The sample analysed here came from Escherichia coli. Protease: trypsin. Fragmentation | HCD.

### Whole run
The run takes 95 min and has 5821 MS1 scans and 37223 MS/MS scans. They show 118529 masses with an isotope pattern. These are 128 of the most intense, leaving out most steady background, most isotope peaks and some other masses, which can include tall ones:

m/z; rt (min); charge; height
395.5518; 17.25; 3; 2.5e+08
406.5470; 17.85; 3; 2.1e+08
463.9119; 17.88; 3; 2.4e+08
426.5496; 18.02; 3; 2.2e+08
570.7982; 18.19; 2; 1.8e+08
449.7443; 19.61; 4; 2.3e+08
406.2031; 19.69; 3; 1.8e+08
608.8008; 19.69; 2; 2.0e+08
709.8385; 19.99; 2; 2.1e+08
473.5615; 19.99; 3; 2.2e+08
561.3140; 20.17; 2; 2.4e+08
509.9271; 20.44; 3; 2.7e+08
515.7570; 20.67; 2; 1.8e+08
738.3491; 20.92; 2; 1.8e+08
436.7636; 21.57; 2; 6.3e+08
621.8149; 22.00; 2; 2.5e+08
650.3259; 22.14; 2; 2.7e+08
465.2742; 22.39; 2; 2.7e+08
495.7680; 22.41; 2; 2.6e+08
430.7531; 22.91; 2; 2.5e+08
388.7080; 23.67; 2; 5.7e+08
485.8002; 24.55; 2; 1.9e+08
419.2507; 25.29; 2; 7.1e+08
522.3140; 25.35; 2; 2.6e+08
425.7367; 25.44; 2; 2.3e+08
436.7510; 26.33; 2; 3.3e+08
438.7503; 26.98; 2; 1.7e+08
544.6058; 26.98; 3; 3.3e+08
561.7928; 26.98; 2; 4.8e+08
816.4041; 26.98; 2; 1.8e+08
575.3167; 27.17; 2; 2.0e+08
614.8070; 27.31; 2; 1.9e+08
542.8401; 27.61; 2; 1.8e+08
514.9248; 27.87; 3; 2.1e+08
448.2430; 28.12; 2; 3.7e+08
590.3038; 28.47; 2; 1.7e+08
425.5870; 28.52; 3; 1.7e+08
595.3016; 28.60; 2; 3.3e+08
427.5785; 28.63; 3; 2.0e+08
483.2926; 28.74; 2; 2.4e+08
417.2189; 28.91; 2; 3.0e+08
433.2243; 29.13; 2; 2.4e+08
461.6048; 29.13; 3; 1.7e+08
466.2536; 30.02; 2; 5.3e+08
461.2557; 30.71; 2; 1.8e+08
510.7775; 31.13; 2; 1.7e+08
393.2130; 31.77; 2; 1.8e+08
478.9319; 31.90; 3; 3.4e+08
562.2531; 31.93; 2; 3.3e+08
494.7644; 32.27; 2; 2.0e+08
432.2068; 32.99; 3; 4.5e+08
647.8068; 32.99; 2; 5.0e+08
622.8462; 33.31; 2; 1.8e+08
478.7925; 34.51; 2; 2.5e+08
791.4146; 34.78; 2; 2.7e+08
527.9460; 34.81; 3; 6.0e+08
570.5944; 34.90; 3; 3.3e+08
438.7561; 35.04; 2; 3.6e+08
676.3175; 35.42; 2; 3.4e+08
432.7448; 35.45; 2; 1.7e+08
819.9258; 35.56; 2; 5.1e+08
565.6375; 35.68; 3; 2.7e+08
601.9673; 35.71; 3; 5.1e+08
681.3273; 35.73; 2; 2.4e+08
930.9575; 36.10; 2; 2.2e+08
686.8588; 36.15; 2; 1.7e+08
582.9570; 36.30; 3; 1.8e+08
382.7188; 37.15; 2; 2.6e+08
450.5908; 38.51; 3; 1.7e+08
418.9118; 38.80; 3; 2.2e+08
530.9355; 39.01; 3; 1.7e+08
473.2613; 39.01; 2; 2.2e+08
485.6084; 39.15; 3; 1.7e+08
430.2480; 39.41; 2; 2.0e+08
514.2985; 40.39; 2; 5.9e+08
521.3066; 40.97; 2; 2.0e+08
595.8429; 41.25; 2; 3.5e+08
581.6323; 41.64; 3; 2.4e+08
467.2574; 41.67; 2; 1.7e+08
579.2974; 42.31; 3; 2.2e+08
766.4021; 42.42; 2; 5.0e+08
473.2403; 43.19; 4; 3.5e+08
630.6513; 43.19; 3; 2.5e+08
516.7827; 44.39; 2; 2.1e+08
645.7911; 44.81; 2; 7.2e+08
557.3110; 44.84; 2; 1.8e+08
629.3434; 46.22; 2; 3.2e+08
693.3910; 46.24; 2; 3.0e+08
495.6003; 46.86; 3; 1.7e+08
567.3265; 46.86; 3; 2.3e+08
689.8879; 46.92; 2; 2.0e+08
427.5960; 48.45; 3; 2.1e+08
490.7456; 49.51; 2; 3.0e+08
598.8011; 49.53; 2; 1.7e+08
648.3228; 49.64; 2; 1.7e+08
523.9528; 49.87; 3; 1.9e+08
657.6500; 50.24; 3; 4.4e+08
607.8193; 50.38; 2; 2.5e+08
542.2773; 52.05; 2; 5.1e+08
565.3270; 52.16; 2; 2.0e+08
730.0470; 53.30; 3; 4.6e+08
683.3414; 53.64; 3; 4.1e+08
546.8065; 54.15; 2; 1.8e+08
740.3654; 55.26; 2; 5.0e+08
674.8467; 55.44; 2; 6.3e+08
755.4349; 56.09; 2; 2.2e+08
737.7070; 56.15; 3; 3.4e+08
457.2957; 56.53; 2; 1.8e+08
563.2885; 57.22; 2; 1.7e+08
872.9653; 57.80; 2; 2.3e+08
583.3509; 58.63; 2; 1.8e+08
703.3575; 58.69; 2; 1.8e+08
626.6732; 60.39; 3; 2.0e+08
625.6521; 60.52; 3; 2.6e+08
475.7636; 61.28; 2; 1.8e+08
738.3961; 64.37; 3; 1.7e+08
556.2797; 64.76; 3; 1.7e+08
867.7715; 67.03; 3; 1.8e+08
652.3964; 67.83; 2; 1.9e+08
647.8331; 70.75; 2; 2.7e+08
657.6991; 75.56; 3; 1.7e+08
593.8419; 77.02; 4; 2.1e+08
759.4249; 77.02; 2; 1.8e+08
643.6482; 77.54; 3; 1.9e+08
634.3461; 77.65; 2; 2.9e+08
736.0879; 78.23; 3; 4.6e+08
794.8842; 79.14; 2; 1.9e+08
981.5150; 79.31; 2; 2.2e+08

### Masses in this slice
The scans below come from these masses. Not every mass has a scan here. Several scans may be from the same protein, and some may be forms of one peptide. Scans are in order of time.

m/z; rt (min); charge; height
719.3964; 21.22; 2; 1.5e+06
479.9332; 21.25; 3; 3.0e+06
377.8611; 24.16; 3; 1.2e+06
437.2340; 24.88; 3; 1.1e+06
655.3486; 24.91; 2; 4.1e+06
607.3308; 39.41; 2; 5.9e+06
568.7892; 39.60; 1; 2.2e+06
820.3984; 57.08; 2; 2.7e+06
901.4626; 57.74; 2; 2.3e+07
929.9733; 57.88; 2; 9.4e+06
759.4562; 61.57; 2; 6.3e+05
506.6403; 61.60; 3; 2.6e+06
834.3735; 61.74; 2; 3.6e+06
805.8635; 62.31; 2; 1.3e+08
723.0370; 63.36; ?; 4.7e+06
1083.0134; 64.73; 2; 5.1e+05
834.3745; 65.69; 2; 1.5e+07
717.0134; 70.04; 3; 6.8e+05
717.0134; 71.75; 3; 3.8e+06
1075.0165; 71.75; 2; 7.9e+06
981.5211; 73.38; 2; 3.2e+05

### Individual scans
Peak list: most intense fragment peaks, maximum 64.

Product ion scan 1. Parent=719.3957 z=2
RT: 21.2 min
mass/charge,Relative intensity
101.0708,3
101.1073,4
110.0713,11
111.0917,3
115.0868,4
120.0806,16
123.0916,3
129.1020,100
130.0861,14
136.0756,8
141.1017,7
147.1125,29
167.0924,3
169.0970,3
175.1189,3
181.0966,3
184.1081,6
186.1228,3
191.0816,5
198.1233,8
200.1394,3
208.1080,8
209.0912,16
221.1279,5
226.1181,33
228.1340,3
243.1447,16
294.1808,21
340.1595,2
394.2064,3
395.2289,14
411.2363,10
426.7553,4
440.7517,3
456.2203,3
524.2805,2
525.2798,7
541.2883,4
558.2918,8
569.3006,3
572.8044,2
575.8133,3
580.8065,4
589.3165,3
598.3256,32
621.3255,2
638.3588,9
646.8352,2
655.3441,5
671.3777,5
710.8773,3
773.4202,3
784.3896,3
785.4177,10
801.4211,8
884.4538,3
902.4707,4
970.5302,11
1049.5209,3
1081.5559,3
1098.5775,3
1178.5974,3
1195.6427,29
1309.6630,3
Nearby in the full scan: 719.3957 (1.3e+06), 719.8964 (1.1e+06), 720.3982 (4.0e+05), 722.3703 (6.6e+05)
Fragment assignments: y1 147.11, y2 294.18, y3 395.23, y4 558.29, y5 671.38, y6 785.42, y7 970.53, y9 1195.64, y9++ 598.33, y10++ 655.34, b2 243.14, b7++ 440.75, b9++ 572.80, y1-H2O 129.10, y1-NH3 130.09, y8-NH3 1081.56, y8-NH3++ 541.29, y9-H2O++ 589.32, y10-NH3++ 646.84, b2-NH3 226.12, a1 101.11, precursor-NH3++ 710.88, int NL-CO 200.14, int NL 228.13, int NPQ 340.16, int PQK[Carbamidomethyl] 411.24, int NPQK[Carbamidomethyl] 525.28, int PQK[Carbamidomethyl]NL 638.36, int PQK[Carbamidomethyl]NLY 801.42, immonium Q 101.07, immonium F 120.08, immonium Y 136.08
Hits:
1) KNPQK[Carbamidomethyl]NLYTFK (confidence 0.75)
From: Acid stress chaperone HdeB (hdeB, P0AET2), if the peptide is right

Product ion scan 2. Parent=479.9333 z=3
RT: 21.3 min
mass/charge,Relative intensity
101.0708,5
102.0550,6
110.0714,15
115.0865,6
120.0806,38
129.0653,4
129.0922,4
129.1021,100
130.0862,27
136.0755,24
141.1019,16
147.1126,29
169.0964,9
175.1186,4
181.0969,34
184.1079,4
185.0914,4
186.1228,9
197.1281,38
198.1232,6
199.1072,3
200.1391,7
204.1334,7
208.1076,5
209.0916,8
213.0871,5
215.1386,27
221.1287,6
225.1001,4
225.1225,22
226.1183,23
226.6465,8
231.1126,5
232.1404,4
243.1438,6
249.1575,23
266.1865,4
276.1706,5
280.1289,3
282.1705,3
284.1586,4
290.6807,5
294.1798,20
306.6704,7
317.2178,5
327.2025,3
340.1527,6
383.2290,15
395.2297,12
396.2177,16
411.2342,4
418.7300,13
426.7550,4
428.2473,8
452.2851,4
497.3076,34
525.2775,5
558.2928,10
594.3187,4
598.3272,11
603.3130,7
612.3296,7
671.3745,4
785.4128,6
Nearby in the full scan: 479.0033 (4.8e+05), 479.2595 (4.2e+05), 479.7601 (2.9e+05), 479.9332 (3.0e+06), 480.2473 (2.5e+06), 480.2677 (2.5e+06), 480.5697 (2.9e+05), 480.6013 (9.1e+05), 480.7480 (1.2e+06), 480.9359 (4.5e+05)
Fragment assignments: y1 147.11, y2 294.18, y3 395.23, y4 558.29, y5 671.37, y6 785.41, y9++ 598.33, b2 243.14, y1-H2O 129.10, y1-NH3 130.09, y2-H2O 276.17, b2-NH3 226.12, int PQK[Carbamidomethyl] 411.23, int NPQK[Carbamidomethyl] 525.28, immonium Q 101.07, immonium F 120.08, immonium Y 136.08
Hits:
1) KNPQK[Carbamidomethyl]NLYTFK (confidence 0.50)
From: Acid stress chaperone HdeB (hdeB, P0AET2), if the peptide is right

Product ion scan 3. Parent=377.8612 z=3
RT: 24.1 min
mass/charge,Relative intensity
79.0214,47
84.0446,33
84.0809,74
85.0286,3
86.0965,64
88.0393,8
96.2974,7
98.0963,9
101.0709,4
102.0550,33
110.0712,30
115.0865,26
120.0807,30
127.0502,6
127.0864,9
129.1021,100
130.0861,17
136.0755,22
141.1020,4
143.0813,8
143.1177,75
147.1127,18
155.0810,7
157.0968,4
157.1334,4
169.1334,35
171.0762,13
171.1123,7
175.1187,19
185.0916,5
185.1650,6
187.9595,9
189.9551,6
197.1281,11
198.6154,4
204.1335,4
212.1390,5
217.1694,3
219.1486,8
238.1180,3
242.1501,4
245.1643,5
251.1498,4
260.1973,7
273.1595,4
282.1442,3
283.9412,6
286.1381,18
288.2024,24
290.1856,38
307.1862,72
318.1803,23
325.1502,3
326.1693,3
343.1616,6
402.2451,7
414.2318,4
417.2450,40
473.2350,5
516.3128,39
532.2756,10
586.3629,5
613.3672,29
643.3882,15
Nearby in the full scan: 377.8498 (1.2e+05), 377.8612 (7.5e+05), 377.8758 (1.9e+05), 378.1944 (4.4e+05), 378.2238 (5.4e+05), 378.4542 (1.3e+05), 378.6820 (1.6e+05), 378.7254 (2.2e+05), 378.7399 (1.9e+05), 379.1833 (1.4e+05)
Fragment assignments: -
Hits: not identified

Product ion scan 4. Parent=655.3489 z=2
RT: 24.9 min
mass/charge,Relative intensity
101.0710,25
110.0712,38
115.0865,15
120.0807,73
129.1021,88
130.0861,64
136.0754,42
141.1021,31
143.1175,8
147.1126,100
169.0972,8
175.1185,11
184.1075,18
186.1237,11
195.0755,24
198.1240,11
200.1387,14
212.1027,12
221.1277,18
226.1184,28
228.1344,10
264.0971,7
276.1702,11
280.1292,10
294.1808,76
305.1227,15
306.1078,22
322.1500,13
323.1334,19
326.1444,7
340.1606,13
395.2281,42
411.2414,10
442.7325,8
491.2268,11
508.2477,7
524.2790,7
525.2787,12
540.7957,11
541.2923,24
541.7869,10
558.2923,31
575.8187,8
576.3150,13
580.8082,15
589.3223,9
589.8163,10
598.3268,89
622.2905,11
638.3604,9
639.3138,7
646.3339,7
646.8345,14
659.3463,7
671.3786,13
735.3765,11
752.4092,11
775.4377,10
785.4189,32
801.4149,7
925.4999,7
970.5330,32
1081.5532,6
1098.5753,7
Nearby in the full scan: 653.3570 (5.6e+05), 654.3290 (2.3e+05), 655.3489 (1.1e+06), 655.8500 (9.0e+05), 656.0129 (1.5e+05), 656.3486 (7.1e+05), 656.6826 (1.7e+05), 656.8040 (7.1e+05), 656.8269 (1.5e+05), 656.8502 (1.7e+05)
Fragment assignments: y1 147.11, y2 294.18, y3 395.23, y4 558.29, y5 671.38, y6 785.42, y7 970.53, y9++ 598.33, b2 212.10, b3 340.16, b4 525.28, b5 639.31, b6 752.41, y1-H2O 129.10, y1-NH3 130.09, y2-H2O 276.17, y8-H2O++ 540.80, y8-NH3++ 541.29, y9-H2O++ 589.32, y9-NH3++ 589.82, b2-NH3 195.08, b3-H2O 322.15, b3-NH3 323.13, b4-NH3 508.25, b5-NH3 622.29, b6-NH3 735.38, a2 184.11, precursor-NH3++ 646.83, int PQ-CO 198.12, int NL-CO 200.14, int PQ 226.12, int NL 228.13, int K[Carbamidomethyl]NLY 576.32, int PQK[Carbamidomethyl]NL 638.36, immonium Q 101.07, immonium F 120.08, immonium Y 136.08
Hits:
1) NPQK[Carbamidomethyl]NLYTFK (confidence 0.90)
From: Acid stress chaperone HdeB (hdeB, P0AET2)

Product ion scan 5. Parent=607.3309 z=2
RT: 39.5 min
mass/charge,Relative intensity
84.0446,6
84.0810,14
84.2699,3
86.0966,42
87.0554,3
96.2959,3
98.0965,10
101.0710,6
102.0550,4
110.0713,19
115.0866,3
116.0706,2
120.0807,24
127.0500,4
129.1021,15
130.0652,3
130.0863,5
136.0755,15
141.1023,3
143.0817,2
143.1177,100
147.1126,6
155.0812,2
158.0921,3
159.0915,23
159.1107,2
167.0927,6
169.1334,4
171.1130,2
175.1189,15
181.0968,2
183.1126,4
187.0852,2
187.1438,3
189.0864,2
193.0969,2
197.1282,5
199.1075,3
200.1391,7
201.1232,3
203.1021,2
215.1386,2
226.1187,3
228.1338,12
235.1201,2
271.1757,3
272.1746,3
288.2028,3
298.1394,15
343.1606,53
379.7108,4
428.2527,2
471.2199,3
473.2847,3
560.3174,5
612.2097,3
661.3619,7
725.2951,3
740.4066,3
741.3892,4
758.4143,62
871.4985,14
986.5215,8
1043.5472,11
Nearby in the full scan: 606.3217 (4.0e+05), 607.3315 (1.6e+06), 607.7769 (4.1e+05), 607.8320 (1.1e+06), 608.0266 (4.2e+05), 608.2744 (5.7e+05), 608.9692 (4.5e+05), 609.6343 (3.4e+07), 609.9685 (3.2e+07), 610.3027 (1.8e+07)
Fragment assignments: y1 175.12, y2 288.20, y4 473.28, y5 560.32, y6 661.36, y7 758.41, y7++ 379.71, y8 871.50, y9 986.52, y10 1043.55, b1 171.11, b2 228.13, b3 343.16, y1-NH3 158.09, y2-NH3 271.18, y7-H2O 740.41, a1 143.12, a2 200.14, int PT-H2O 181.10, int TS 189.09, int PT 199.11, int PTSGQ 471.22, immonium Q-NH3 84.04, immonium L/I 86.10, immonium Q 101.07
Hits:
1) [Carbamidomethyl]-LGDLPTSGQIR (confidence 0.90)
From: DNA-directed RNA polymerase subunit beta (rpoB, P0A8V4)

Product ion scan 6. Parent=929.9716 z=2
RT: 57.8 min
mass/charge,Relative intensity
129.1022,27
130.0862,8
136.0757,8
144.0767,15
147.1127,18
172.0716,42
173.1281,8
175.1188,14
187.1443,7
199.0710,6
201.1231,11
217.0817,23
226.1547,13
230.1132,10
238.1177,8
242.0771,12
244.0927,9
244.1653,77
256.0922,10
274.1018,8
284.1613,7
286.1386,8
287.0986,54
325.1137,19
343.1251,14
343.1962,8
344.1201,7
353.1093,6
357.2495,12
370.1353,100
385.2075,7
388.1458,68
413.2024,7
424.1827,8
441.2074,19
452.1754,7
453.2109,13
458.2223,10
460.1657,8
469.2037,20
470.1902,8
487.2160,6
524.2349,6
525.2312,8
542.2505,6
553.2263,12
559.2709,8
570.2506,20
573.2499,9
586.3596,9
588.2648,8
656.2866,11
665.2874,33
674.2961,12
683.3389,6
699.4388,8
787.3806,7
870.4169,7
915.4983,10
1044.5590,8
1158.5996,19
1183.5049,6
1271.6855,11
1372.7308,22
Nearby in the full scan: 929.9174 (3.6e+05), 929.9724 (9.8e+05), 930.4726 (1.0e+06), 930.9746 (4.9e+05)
Fragment assignments: y1 147.11, y2 244.17, y3 357.25, y5 586.36, y6 699.44, y9 1044.56, y10 1158.60, y11 1271.69, y12 1372.73, b2 172.07, b3 287.10, b4 388.15, b5 487.22, b6 588.26, y1-H2O 129.10, y1-NH3 130.09, y2-H2O 226.15, b4-H2O 370.14, b5-H2O 469.20, b6-H2O 570.25, b7-H2O 683.34, a2 144.08, int TV-CO 173.13, int DT-H2O 199.07, int TV 201.12, int DT 217.08, int TQ 230.11, int NE 244.09, int GDT-H2O 256.09, int GDT 274.10, int LTQ 343.20, int TLNE 458.22, int NETD 460.17
Hits:
1) [Carbamidomethyl]-GGDTVTLNETDLTQIPK (confidence 0.75)
From: Acid stress chaperone HdeB (hdeB, P0AET2), if the peptide is right

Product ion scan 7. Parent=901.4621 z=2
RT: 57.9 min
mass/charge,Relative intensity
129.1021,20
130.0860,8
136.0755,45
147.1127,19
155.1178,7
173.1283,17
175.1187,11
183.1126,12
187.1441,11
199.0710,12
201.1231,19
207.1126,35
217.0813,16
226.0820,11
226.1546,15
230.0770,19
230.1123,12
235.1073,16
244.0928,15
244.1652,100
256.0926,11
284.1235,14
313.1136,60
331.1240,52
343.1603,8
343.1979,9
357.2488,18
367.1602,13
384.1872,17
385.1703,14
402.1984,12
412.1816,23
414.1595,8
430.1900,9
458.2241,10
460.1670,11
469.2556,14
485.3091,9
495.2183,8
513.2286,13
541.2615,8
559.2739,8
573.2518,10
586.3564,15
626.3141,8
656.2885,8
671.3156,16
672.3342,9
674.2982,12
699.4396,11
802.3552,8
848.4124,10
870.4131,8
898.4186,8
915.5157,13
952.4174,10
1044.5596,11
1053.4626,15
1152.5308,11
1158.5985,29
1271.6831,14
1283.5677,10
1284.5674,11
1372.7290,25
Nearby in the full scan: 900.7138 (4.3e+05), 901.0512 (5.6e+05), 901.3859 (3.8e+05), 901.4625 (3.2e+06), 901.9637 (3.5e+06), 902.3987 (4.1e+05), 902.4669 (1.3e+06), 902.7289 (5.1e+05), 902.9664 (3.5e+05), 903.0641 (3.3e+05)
Fragment assignments: y1 147.11, y2 244.17, y3 357.25, y4 485.31, y5 586.36, y6 699.44, y8 915.52, y9 1044.56, y10 1158.60, y11 1271.68, y12 1372.73, b3 230.08, b4 331.12, b5 430.19, y1-H2O 129.10, y1-NH3 130.09, y2-H2O 226.15, b4-H2O 313.11, b5-H2O 412.18, b6-H2O 513.23, b7-H2O 626.31, a5 402.20, int TV-CO 173.13, int TV-H2O 183.11, int DT-H2O 199.07, int TV 201.12, int DT 217.08, int NE-H2O 226.08, int TQ 230.11, int NE 244.09, int LTQ 343.20, int TLNE 458.22, int NETD 460.17
Hits:
1) GGDTVTLNETDLTQIPK (confidence 0.99)
From: Acid stress chaperone HdeB (hdeB, P0AET2)

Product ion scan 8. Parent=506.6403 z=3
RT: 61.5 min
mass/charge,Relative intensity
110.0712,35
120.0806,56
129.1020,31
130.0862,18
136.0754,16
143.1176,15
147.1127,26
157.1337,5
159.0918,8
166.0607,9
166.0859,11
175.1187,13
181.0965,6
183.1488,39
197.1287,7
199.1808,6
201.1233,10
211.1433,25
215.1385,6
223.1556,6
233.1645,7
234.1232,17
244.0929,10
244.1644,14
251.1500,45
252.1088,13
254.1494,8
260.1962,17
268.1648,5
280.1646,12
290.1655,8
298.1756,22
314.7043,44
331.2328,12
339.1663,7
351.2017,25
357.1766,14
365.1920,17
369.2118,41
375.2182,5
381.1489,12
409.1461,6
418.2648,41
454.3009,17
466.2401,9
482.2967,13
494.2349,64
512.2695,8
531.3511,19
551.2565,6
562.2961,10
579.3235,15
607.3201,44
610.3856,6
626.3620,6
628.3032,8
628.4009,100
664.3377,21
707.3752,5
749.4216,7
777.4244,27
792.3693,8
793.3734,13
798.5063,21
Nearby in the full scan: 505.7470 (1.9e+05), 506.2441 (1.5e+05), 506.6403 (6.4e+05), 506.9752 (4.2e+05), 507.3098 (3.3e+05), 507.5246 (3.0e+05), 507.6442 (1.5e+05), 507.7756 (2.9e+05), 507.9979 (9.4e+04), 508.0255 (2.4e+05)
Fragment assignments: y1 147.11, y2 260.20, y3 331.23, y4 418.26, y5 531.35, y6 628.40, y6++ 314.70, y8 798.51, b2 251.15, b3 365.19, b4 494.23, b5 607.32, b7 777.42, y1-H2O 129.10, y1-NH3 130.09, y4-NH3++ 201.12, y6-H2O 610.39, a2 223.16, a4 466.24, a5 579.32, int LP-CO 183.15, int LP 211.14, int NE 244.09, int HN 252.11, int GLP 268.16, int PLS-H2O 280.16, int PLS 298.18, int NEL-H2O 339.17, int NEL 357.18, int PLSA 369.21, int HNE 381.15, int PLSAL 482.30, immonium H 110.07
Hits:
1) IHNELIGLPLSALK (confidence 0.99)
From: Transcriptional regulator LsrR (lsrR, Q8XAY6)

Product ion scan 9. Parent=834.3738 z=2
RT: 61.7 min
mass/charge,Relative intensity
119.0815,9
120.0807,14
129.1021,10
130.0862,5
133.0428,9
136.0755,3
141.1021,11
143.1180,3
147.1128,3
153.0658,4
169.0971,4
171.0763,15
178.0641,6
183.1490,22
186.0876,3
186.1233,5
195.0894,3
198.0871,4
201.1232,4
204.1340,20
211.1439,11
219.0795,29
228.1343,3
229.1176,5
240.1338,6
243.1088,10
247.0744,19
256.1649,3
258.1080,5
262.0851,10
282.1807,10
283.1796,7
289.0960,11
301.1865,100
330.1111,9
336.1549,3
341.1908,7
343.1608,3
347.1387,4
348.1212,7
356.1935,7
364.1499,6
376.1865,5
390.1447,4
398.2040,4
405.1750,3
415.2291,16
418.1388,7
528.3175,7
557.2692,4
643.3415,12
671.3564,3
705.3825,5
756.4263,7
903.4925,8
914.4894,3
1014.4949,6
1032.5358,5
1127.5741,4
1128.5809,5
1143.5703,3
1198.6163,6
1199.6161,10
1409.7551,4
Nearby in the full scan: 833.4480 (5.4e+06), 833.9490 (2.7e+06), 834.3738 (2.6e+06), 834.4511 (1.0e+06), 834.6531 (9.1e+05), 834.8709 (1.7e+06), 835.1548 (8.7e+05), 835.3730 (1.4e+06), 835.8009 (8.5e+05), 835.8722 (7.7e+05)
Fragment assignments: -
Hits: no confident match

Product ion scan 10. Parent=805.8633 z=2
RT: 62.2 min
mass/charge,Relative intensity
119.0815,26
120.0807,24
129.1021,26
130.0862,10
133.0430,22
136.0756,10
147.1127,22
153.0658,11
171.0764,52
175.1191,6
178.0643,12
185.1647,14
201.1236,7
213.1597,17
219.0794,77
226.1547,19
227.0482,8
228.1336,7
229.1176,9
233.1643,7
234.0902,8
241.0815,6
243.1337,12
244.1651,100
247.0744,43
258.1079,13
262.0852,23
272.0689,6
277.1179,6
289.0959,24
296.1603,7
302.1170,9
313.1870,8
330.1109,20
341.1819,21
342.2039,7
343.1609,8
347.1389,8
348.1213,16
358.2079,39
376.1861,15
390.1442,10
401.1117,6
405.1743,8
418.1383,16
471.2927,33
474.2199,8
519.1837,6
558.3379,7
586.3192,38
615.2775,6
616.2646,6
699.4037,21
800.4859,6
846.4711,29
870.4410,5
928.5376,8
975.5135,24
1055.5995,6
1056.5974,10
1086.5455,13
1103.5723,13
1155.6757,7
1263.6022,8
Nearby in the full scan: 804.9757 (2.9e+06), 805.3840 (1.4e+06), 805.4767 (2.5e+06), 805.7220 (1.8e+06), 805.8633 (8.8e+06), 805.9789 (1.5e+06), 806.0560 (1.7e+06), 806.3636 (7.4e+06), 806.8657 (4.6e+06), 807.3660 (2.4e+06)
Fragment assignments: y1 147.11, y2 244.17, y3 358.21, y4 471.29, y5 586.32, y6 699.40, y7 846.47, y8 975.51, y9 1103.57, y10 1263.60, b2 247.07, b3 348.12, y1-H2O 129.10, y1-NH3 130.09, y2-H2O 226.15, y3-NH3 341.18, y9-NH3 1086.55, b3-H2O 330.11, a2 219.08, int ID-CO 201.12, int LN 228.13, int ID 229.12, int TC[Carbamidomethyl]-CO 234.09, int QE 258.11, int TC[Carbamidomethyl] 262.09, int EF 277.12, int C[Carbamidomethyl]Q 289.10, int IDL 342.20, int DLN 343.16, int FID 376.19, int TC[Carbamidomethyl]Q 390.14, int QEF 405.17, int C[Carbamidomethyl]QE 418.14, int TC[Carbamidomethyl]QE 519.18, immonium F 120.08, immonium C(cam) 133.04
Hits:
1) DMTC[Carbamidomethyl]QEFIDLNPK (confidence 0.99)
From: Acid stress chaperone HdeB (hdeB, P0AET2)

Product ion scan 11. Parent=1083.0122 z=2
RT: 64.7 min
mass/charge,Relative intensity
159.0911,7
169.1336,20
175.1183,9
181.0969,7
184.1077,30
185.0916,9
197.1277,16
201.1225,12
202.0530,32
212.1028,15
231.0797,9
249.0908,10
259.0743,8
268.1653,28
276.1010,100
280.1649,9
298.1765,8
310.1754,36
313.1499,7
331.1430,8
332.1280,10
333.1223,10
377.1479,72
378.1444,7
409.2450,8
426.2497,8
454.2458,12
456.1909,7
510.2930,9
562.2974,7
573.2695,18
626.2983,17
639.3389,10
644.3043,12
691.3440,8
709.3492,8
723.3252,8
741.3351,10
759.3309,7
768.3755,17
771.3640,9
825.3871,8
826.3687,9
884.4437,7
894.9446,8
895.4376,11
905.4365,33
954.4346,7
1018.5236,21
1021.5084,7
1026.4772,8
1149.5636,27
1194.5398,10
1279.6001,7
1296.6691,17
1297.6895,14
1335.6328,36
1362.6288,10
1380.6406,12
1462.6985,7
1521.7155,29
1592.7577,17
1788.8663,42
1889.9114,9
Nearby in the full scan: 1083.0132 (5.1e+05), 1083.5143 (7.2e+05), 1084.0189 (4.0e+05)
Fragment assignments: y2 310.18, y3 409.25, y4 510.29, y5 639.34, y6 768.38, y7 905.44, y8 1018.52, y9 1149.56, y10 1335.63, y11 1521.72, y12 1592.76, y14 1788.87, y14++ 894.94, y15 1889.91, b2 276.10, b3 377.15, b5 573.27, b6 644.30, b2-CH4SO 212.10, b3-CH4SO 313.15, b4-H2O 456.19, b6-H2O 626.30, b12-CH4SO 1462.70, int PV-CO 169.13, int PV 197.13, int TV 201.12, int M[Oxidation]T-H2O 231.08, int M[Oxidation]T 249.09, int PVA 268.17, int TPV-H2O 280.16, int TPV 298.18, int PVAW 454.25, int PVAWWM 771.36, immonium W 159.09
Hits:
1) [Carbamidomethyl]-AM[Oxidation]TPVAWWMLHEETVYK (confidence 0.85)
From: Acid stress chaperone HdeB (hdeB, P0AET2)

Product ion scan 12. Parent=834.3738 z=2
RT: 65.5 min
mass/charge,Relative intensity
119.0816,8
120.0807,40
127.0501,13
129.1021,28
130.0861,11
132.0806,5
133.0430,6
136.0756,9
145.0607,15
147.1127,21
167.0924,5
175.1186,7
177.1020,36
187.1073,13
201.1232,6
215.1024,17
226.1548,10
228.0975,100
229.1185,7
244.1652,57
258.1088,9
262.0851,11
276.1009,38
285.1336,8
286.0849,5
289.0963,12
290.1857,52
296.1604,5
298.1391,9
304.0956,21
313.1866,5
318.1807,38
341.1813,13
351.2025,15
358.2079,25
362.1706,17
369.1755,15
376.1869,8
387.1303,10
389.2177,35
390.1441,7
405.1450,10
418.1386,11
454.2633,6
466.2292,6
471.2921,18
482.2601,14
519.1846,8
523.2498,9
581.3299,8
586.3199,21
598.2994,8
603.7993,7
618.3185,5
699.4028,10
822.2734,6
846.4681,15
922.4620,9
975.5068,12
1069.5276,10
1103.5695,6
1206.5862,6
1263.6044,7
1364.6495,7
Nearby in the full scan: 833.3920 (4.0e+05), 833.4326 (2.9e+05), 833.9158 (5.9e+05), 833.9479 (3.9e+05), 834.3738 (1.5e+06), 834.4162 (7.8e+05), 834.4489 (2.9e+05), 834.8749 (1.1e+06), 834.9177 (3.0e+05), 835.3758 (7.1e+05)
Relative to scan 10, this peptide measures about 57.02 Da heavier. The peaks in common include scan 10's y3, y4, y5, y6, y7, y8, y9 and y10. Shifted by that mass: that scan's b2 to 304.10, b3 to 405.15.
Fragment assignments: y1 147.11, y2 244.17, y3 358.21, y4 471.29, y5 586.32, y6 699.40, y7 846.47, y8 975.51, y9 1103.57, y10 1263.60, y11 1364.65, b2 304.10, b3 405.15, b6 822.27, y1-H2O 129.10, y1-NH3 130.09, y2-H2O 226.15, y3-NH3 341.18, y4-NH3 454.26, b2-H2O 286.08, b3-H2O 387.13, a1 145.06, a2 276.10, int FID 376.19, int TC[Carbamidomethyl]Q 390.14, int C[Carbamidomethyl]QE 418.14, int TC[Carbamidomethyl]QE 519.18, immonium F 120.08, immonium C(cam) 133.04
Hits:
1) [Carbamidomethyl]-DMTC[Carbamidomethyl]QEFIDLNPK (confidence 0.55)
2) D[Carbamidomethyl]MTC[Carbamidomethyl]QEFIDLNPK (confidence 0.10)
3) DM[Carbamidomethyl]TC[Carbamidomethyl]QEFIDLNPK (confidence 0.10)
Too few site-determining ions to place the modification firmly.
From: Acid stress chaperone HdeB (hdeB, P0AET2), if the peptide is right

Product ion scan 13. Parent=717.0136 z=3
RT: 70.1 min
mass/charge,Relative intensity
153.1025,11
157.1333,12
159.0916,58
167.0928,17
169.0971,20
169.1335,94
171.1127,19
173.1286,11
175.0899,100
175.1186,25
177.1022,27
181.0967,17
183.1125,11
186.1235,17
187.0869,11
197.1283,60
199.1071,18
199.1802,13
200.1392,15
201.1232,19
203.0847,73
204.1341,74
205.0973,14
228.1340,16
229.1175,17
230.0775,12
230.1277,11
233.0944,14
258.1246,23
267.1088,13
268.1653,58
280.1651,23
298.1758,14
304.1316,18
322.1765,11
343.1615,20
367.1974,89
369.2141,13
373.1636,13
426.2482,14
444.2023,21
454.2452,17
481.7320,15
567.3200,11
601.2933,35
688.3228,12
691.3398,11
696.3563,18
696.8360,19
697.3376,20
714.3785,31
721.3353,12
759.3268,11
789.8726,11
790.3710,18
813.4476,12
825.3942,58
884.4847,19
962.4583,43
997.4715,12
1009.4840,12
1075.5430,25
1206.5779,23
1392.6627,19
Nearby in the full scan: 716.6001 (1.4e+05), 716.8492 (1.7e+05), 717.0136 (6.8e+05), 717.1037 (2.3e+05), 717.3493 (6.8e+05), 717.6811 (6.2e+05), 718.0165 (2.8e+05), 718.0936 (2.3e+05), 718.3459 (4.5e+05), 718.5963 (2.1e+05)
Fragment assignments: -
Hits: unassigned

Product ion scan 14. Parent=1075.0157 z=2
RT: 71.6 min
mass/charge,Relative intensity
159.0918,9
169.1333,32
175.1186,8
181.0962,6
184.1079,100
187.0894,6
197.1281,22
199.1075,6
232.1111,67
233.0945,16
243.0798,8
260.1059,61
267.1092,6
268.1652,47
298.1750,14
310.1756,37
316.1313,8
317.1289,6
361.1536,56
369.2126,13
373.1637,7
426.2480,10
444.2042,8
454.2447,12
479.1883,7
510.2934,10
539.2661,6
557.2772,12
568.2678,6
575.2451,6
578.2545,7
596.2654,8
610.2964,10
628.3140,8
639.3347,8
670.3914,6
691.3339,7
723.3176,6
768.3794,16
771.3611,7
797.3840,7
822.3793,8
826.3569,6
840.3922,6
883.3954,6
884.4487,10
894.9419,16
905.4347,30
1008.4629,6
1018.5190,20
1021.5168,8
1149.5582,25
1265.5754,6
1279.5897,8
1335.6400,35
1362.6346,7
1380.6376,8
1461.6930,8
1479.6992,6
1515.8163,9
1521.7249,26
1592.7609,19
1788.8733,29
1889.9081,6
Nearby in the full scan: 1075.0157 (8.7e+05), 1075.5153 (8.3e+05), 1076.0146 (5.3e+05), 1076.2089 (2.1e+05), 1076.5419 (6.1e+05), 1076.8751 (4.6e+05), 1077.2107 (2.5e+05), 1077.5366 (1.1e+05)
Fragment assignments: y2 310.18, y4 510.29, y5 639.33, y6 768.38, y7 905.43, y8 1018.52, y9 1149.56, y10 1335.64, y11 1521.72, y12 1592.76, y14 1788.87, y14++ 894.94, y15 1889.91, b2 260.11, b3 361.15, b5 557.28, b6 628.31, b11++ 691.33, b5-H2O 539.27, b6-H2O 610.30, a2 232.11, int PV-CO 169.13, int TP-H2O 181.10, int PV 197.13, int TP 199.11, int MT 233.09, int HE 267.11, int PVA 268.17, int TPV 298.18, int TPVA 369.21, int WW 373.16, int AWW 444.20, int PVAW 454.24, int WMLH 568.27, int AWWM 575.25, int PVAWWM 771.36, immonium W 159.09
Hits:
1) [Carbamidomethyl]-AMTPVAWWMLHEETVYK (confidence 0.40)
2) AM[Carbamidomethyl]TPVAWWMLHEETVYK (confidence 0.30)
Too few site-determining ions to place the modification firmly.
From: Acid stress chaperone HdeB (hdeB, P0AET2), if the peptide is right

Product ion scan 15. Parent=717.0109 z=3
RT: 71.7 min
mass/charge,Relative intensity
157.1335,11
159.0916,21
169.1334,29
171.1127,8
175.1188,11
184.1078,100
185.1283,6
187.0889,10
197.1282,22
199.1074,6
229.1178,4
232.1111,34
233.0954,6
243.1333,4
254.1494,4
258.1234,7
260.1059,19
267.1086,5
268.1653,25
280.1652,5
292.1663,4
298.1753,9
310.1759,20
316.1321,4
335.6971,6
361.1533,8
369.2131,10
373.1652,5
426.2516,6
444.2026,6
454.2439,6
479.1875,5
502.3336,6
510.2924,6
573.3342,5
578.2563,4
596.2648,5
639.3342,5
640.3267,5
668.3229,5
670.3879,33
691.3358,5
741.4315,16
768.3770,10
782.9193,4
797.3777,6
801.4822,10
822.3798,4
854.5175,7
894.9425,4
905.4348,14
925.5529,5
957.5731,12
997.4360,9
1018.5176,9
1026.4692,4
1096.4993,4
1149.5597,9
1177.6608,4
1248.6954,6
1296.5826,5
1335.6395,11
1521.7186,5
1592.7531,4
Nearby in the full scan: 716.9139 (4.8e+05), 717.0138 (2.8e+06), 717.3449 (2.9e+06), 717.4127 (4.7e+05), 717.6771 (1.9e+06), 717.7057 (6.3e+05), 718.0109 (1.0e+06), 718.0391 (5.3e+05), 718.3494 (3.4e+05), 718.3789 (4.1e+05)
Against scan 11, this peptide measures about 16.00 Da lighter. Recurring here: that scan's y6, y7, y8, y9, y10, y11, y12 and y14++. Moved by the same mass: that scan's b2 to 260.11, b3 to 361.15.
Fragment assignments: y2 310.18, y4 510.29, y5 639.33, y6 768.38, y7 905.43, y8 1018.52, y9 1149.56, y10 1335.64, y10++ 668.32, y11 1521.72, y12 1592.75, y14++ 894.94, b2 260.11, b3 361.15, b11++ 691.34, y2-H2O 292.17, a2 232.11, int PVA 268.17, int TPV-H2O 280.17, int TPV 298.18, int TPVA 369.21, int AWW 444.20, int PVAW 454.24, int PVAWW 640.33, immonium W 159.09
Hits:
1) [Carbamidomethyl]-AMTPVAWWMLHEETVYK (confidence 0.65)
From: Acid stress chaperone HdeB (hdeB, P0AET2), if the peptide is right

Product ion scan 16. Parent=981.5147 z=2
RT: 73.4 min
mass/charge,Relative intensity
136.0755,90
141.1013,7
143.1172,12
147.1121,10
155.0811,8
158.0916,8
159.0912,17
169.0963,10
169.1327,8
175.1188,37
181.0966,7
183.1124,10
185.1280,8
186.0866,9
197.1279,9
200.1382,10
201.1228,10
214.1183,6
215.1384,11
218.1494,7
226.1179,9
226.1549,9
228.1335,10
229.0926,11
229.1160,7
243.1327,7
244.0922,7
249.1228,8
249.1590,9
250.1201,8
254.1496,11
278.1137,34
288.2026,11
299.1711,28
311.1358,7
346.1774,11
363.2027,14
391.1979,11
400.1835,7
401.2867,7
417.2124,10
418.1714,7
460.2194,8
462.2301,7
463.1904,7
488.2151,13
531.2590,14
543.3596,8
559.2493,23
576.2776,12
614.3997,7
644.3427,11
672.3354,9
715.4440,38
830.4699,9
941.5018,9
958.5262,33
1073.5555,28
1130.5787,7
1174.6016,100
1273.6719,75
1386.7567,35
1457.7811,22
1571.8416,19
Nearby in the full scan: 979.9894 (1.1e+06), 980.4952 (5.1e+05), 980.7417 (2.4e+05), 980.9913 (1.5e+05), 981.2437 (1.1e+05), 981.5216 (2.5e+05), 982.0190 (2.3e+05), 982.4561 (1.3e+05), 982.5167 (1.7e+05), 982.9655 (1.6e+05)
Fragment assignments: y1 175.12, y2 288.20, y3 401.29, y5 543.36, y6 614.40, y7 715.44, y8 830.47, y9 958.53, y10 1073.56, y11 1174.60, y12 1273.67, y13 1386.76, y14 1457.78, y15 1571.84, b3 278.11, b4 391.20, b6 576.28, y1-NH3 158.09, y9-NH3 941.50, b5-NH3 488.22, b6-NH3 559.25, b7-NH3 672.34, a3 250.12, a4 363.20, int VT-H2O 183.11, int AL 185.13, int NA 186.09, int IN-CO 200.14, int VT 201.12, int AAA 214.12, int IN 228.13, int DQ 244.09, int INA 299.17, immonium Y 136.08
Hits:
1) GGYINALVTDQDTAAAILR (confidence 0.99)
From: Transcriptional regulator LsrR (lsrR, Q8XAY6)

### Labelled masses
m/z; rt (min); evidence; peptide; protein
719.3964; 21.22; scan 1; KNPQK[Carbamidomethyl]NLYTFK (uncertain); hdeB, if the peptide is right
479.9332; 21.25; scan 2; KNPQK[Carbamidomethyl]NLYTFK (uncertain); hdeB, if the peptide is right
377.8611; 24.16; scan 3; unknown; -
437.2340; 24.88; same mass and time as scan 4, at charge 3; NPQK[Carbamidomethyl]NLYTFK; hdeB
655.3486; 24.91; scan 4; NPQK[Carbamidomethyl]NLYTFK; hdeB
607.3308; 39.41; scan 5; [Carbamidomethyl]-LGDLPTSGQIR; rpoB
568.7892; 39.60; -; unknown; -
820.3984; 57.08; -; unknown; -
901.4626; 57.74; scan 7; GGDTVTLNETDLTQIPK; hdeB
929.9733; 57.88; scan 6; [Carbamidomethyl]-GGDTVTLNETDLTQIPK (uncertain); hdeB, if the peptide is right
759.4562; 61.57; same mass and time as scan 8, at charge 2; IHNELIGLPLSALK; lsrR
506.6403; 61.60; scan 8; IHNELIGLPLSALK; lsrR
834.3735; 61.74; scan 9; unknown; -
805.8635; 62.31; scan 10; DMTC[Carbamidomethyl]QEFIDLNPK; hdeB
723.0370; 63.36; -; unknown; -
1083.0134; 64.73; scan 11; [Carbamidomethyl]-AM[Oxidation]TPVAWWMLHEETVYK; hdeB
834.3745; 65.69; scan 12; [Carbamidomethyl]-DMTC[Carbamidomethyl]QEFIDLNPK (uncertain); hdeB, if the peptide is right
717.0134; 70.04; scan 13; unknown; -
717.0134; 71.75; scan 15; [Carbamidomethyl]-AMTPVAWWMLHEETVYK (uncertain); hdeB, if the peptide is right
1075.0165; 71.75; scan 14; [Carbamidomethyl]-AMTPVAWWMLHEETVYK (only a guess); hdeB, if the peptide is right
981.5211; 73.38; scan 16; GGYINALVTDQDTAAAILR; lsrR

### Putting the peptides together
- Scans 4, 7, 10 and 11: 4 peptides of Acid stress chaperone HdeB (hdeB, P0AET2). These scans cover residues 36-82 and 90-99 of its 108 residues. Scans 1, 2, 6, 12, 14 and 15 may belong here too.
- Scans 8 and 16: 2 peptides of Transcriptional regulator LsrR (lsrR, Q8XAY6). These scans cover residues 261-274 and 298-316 of its 317 residues.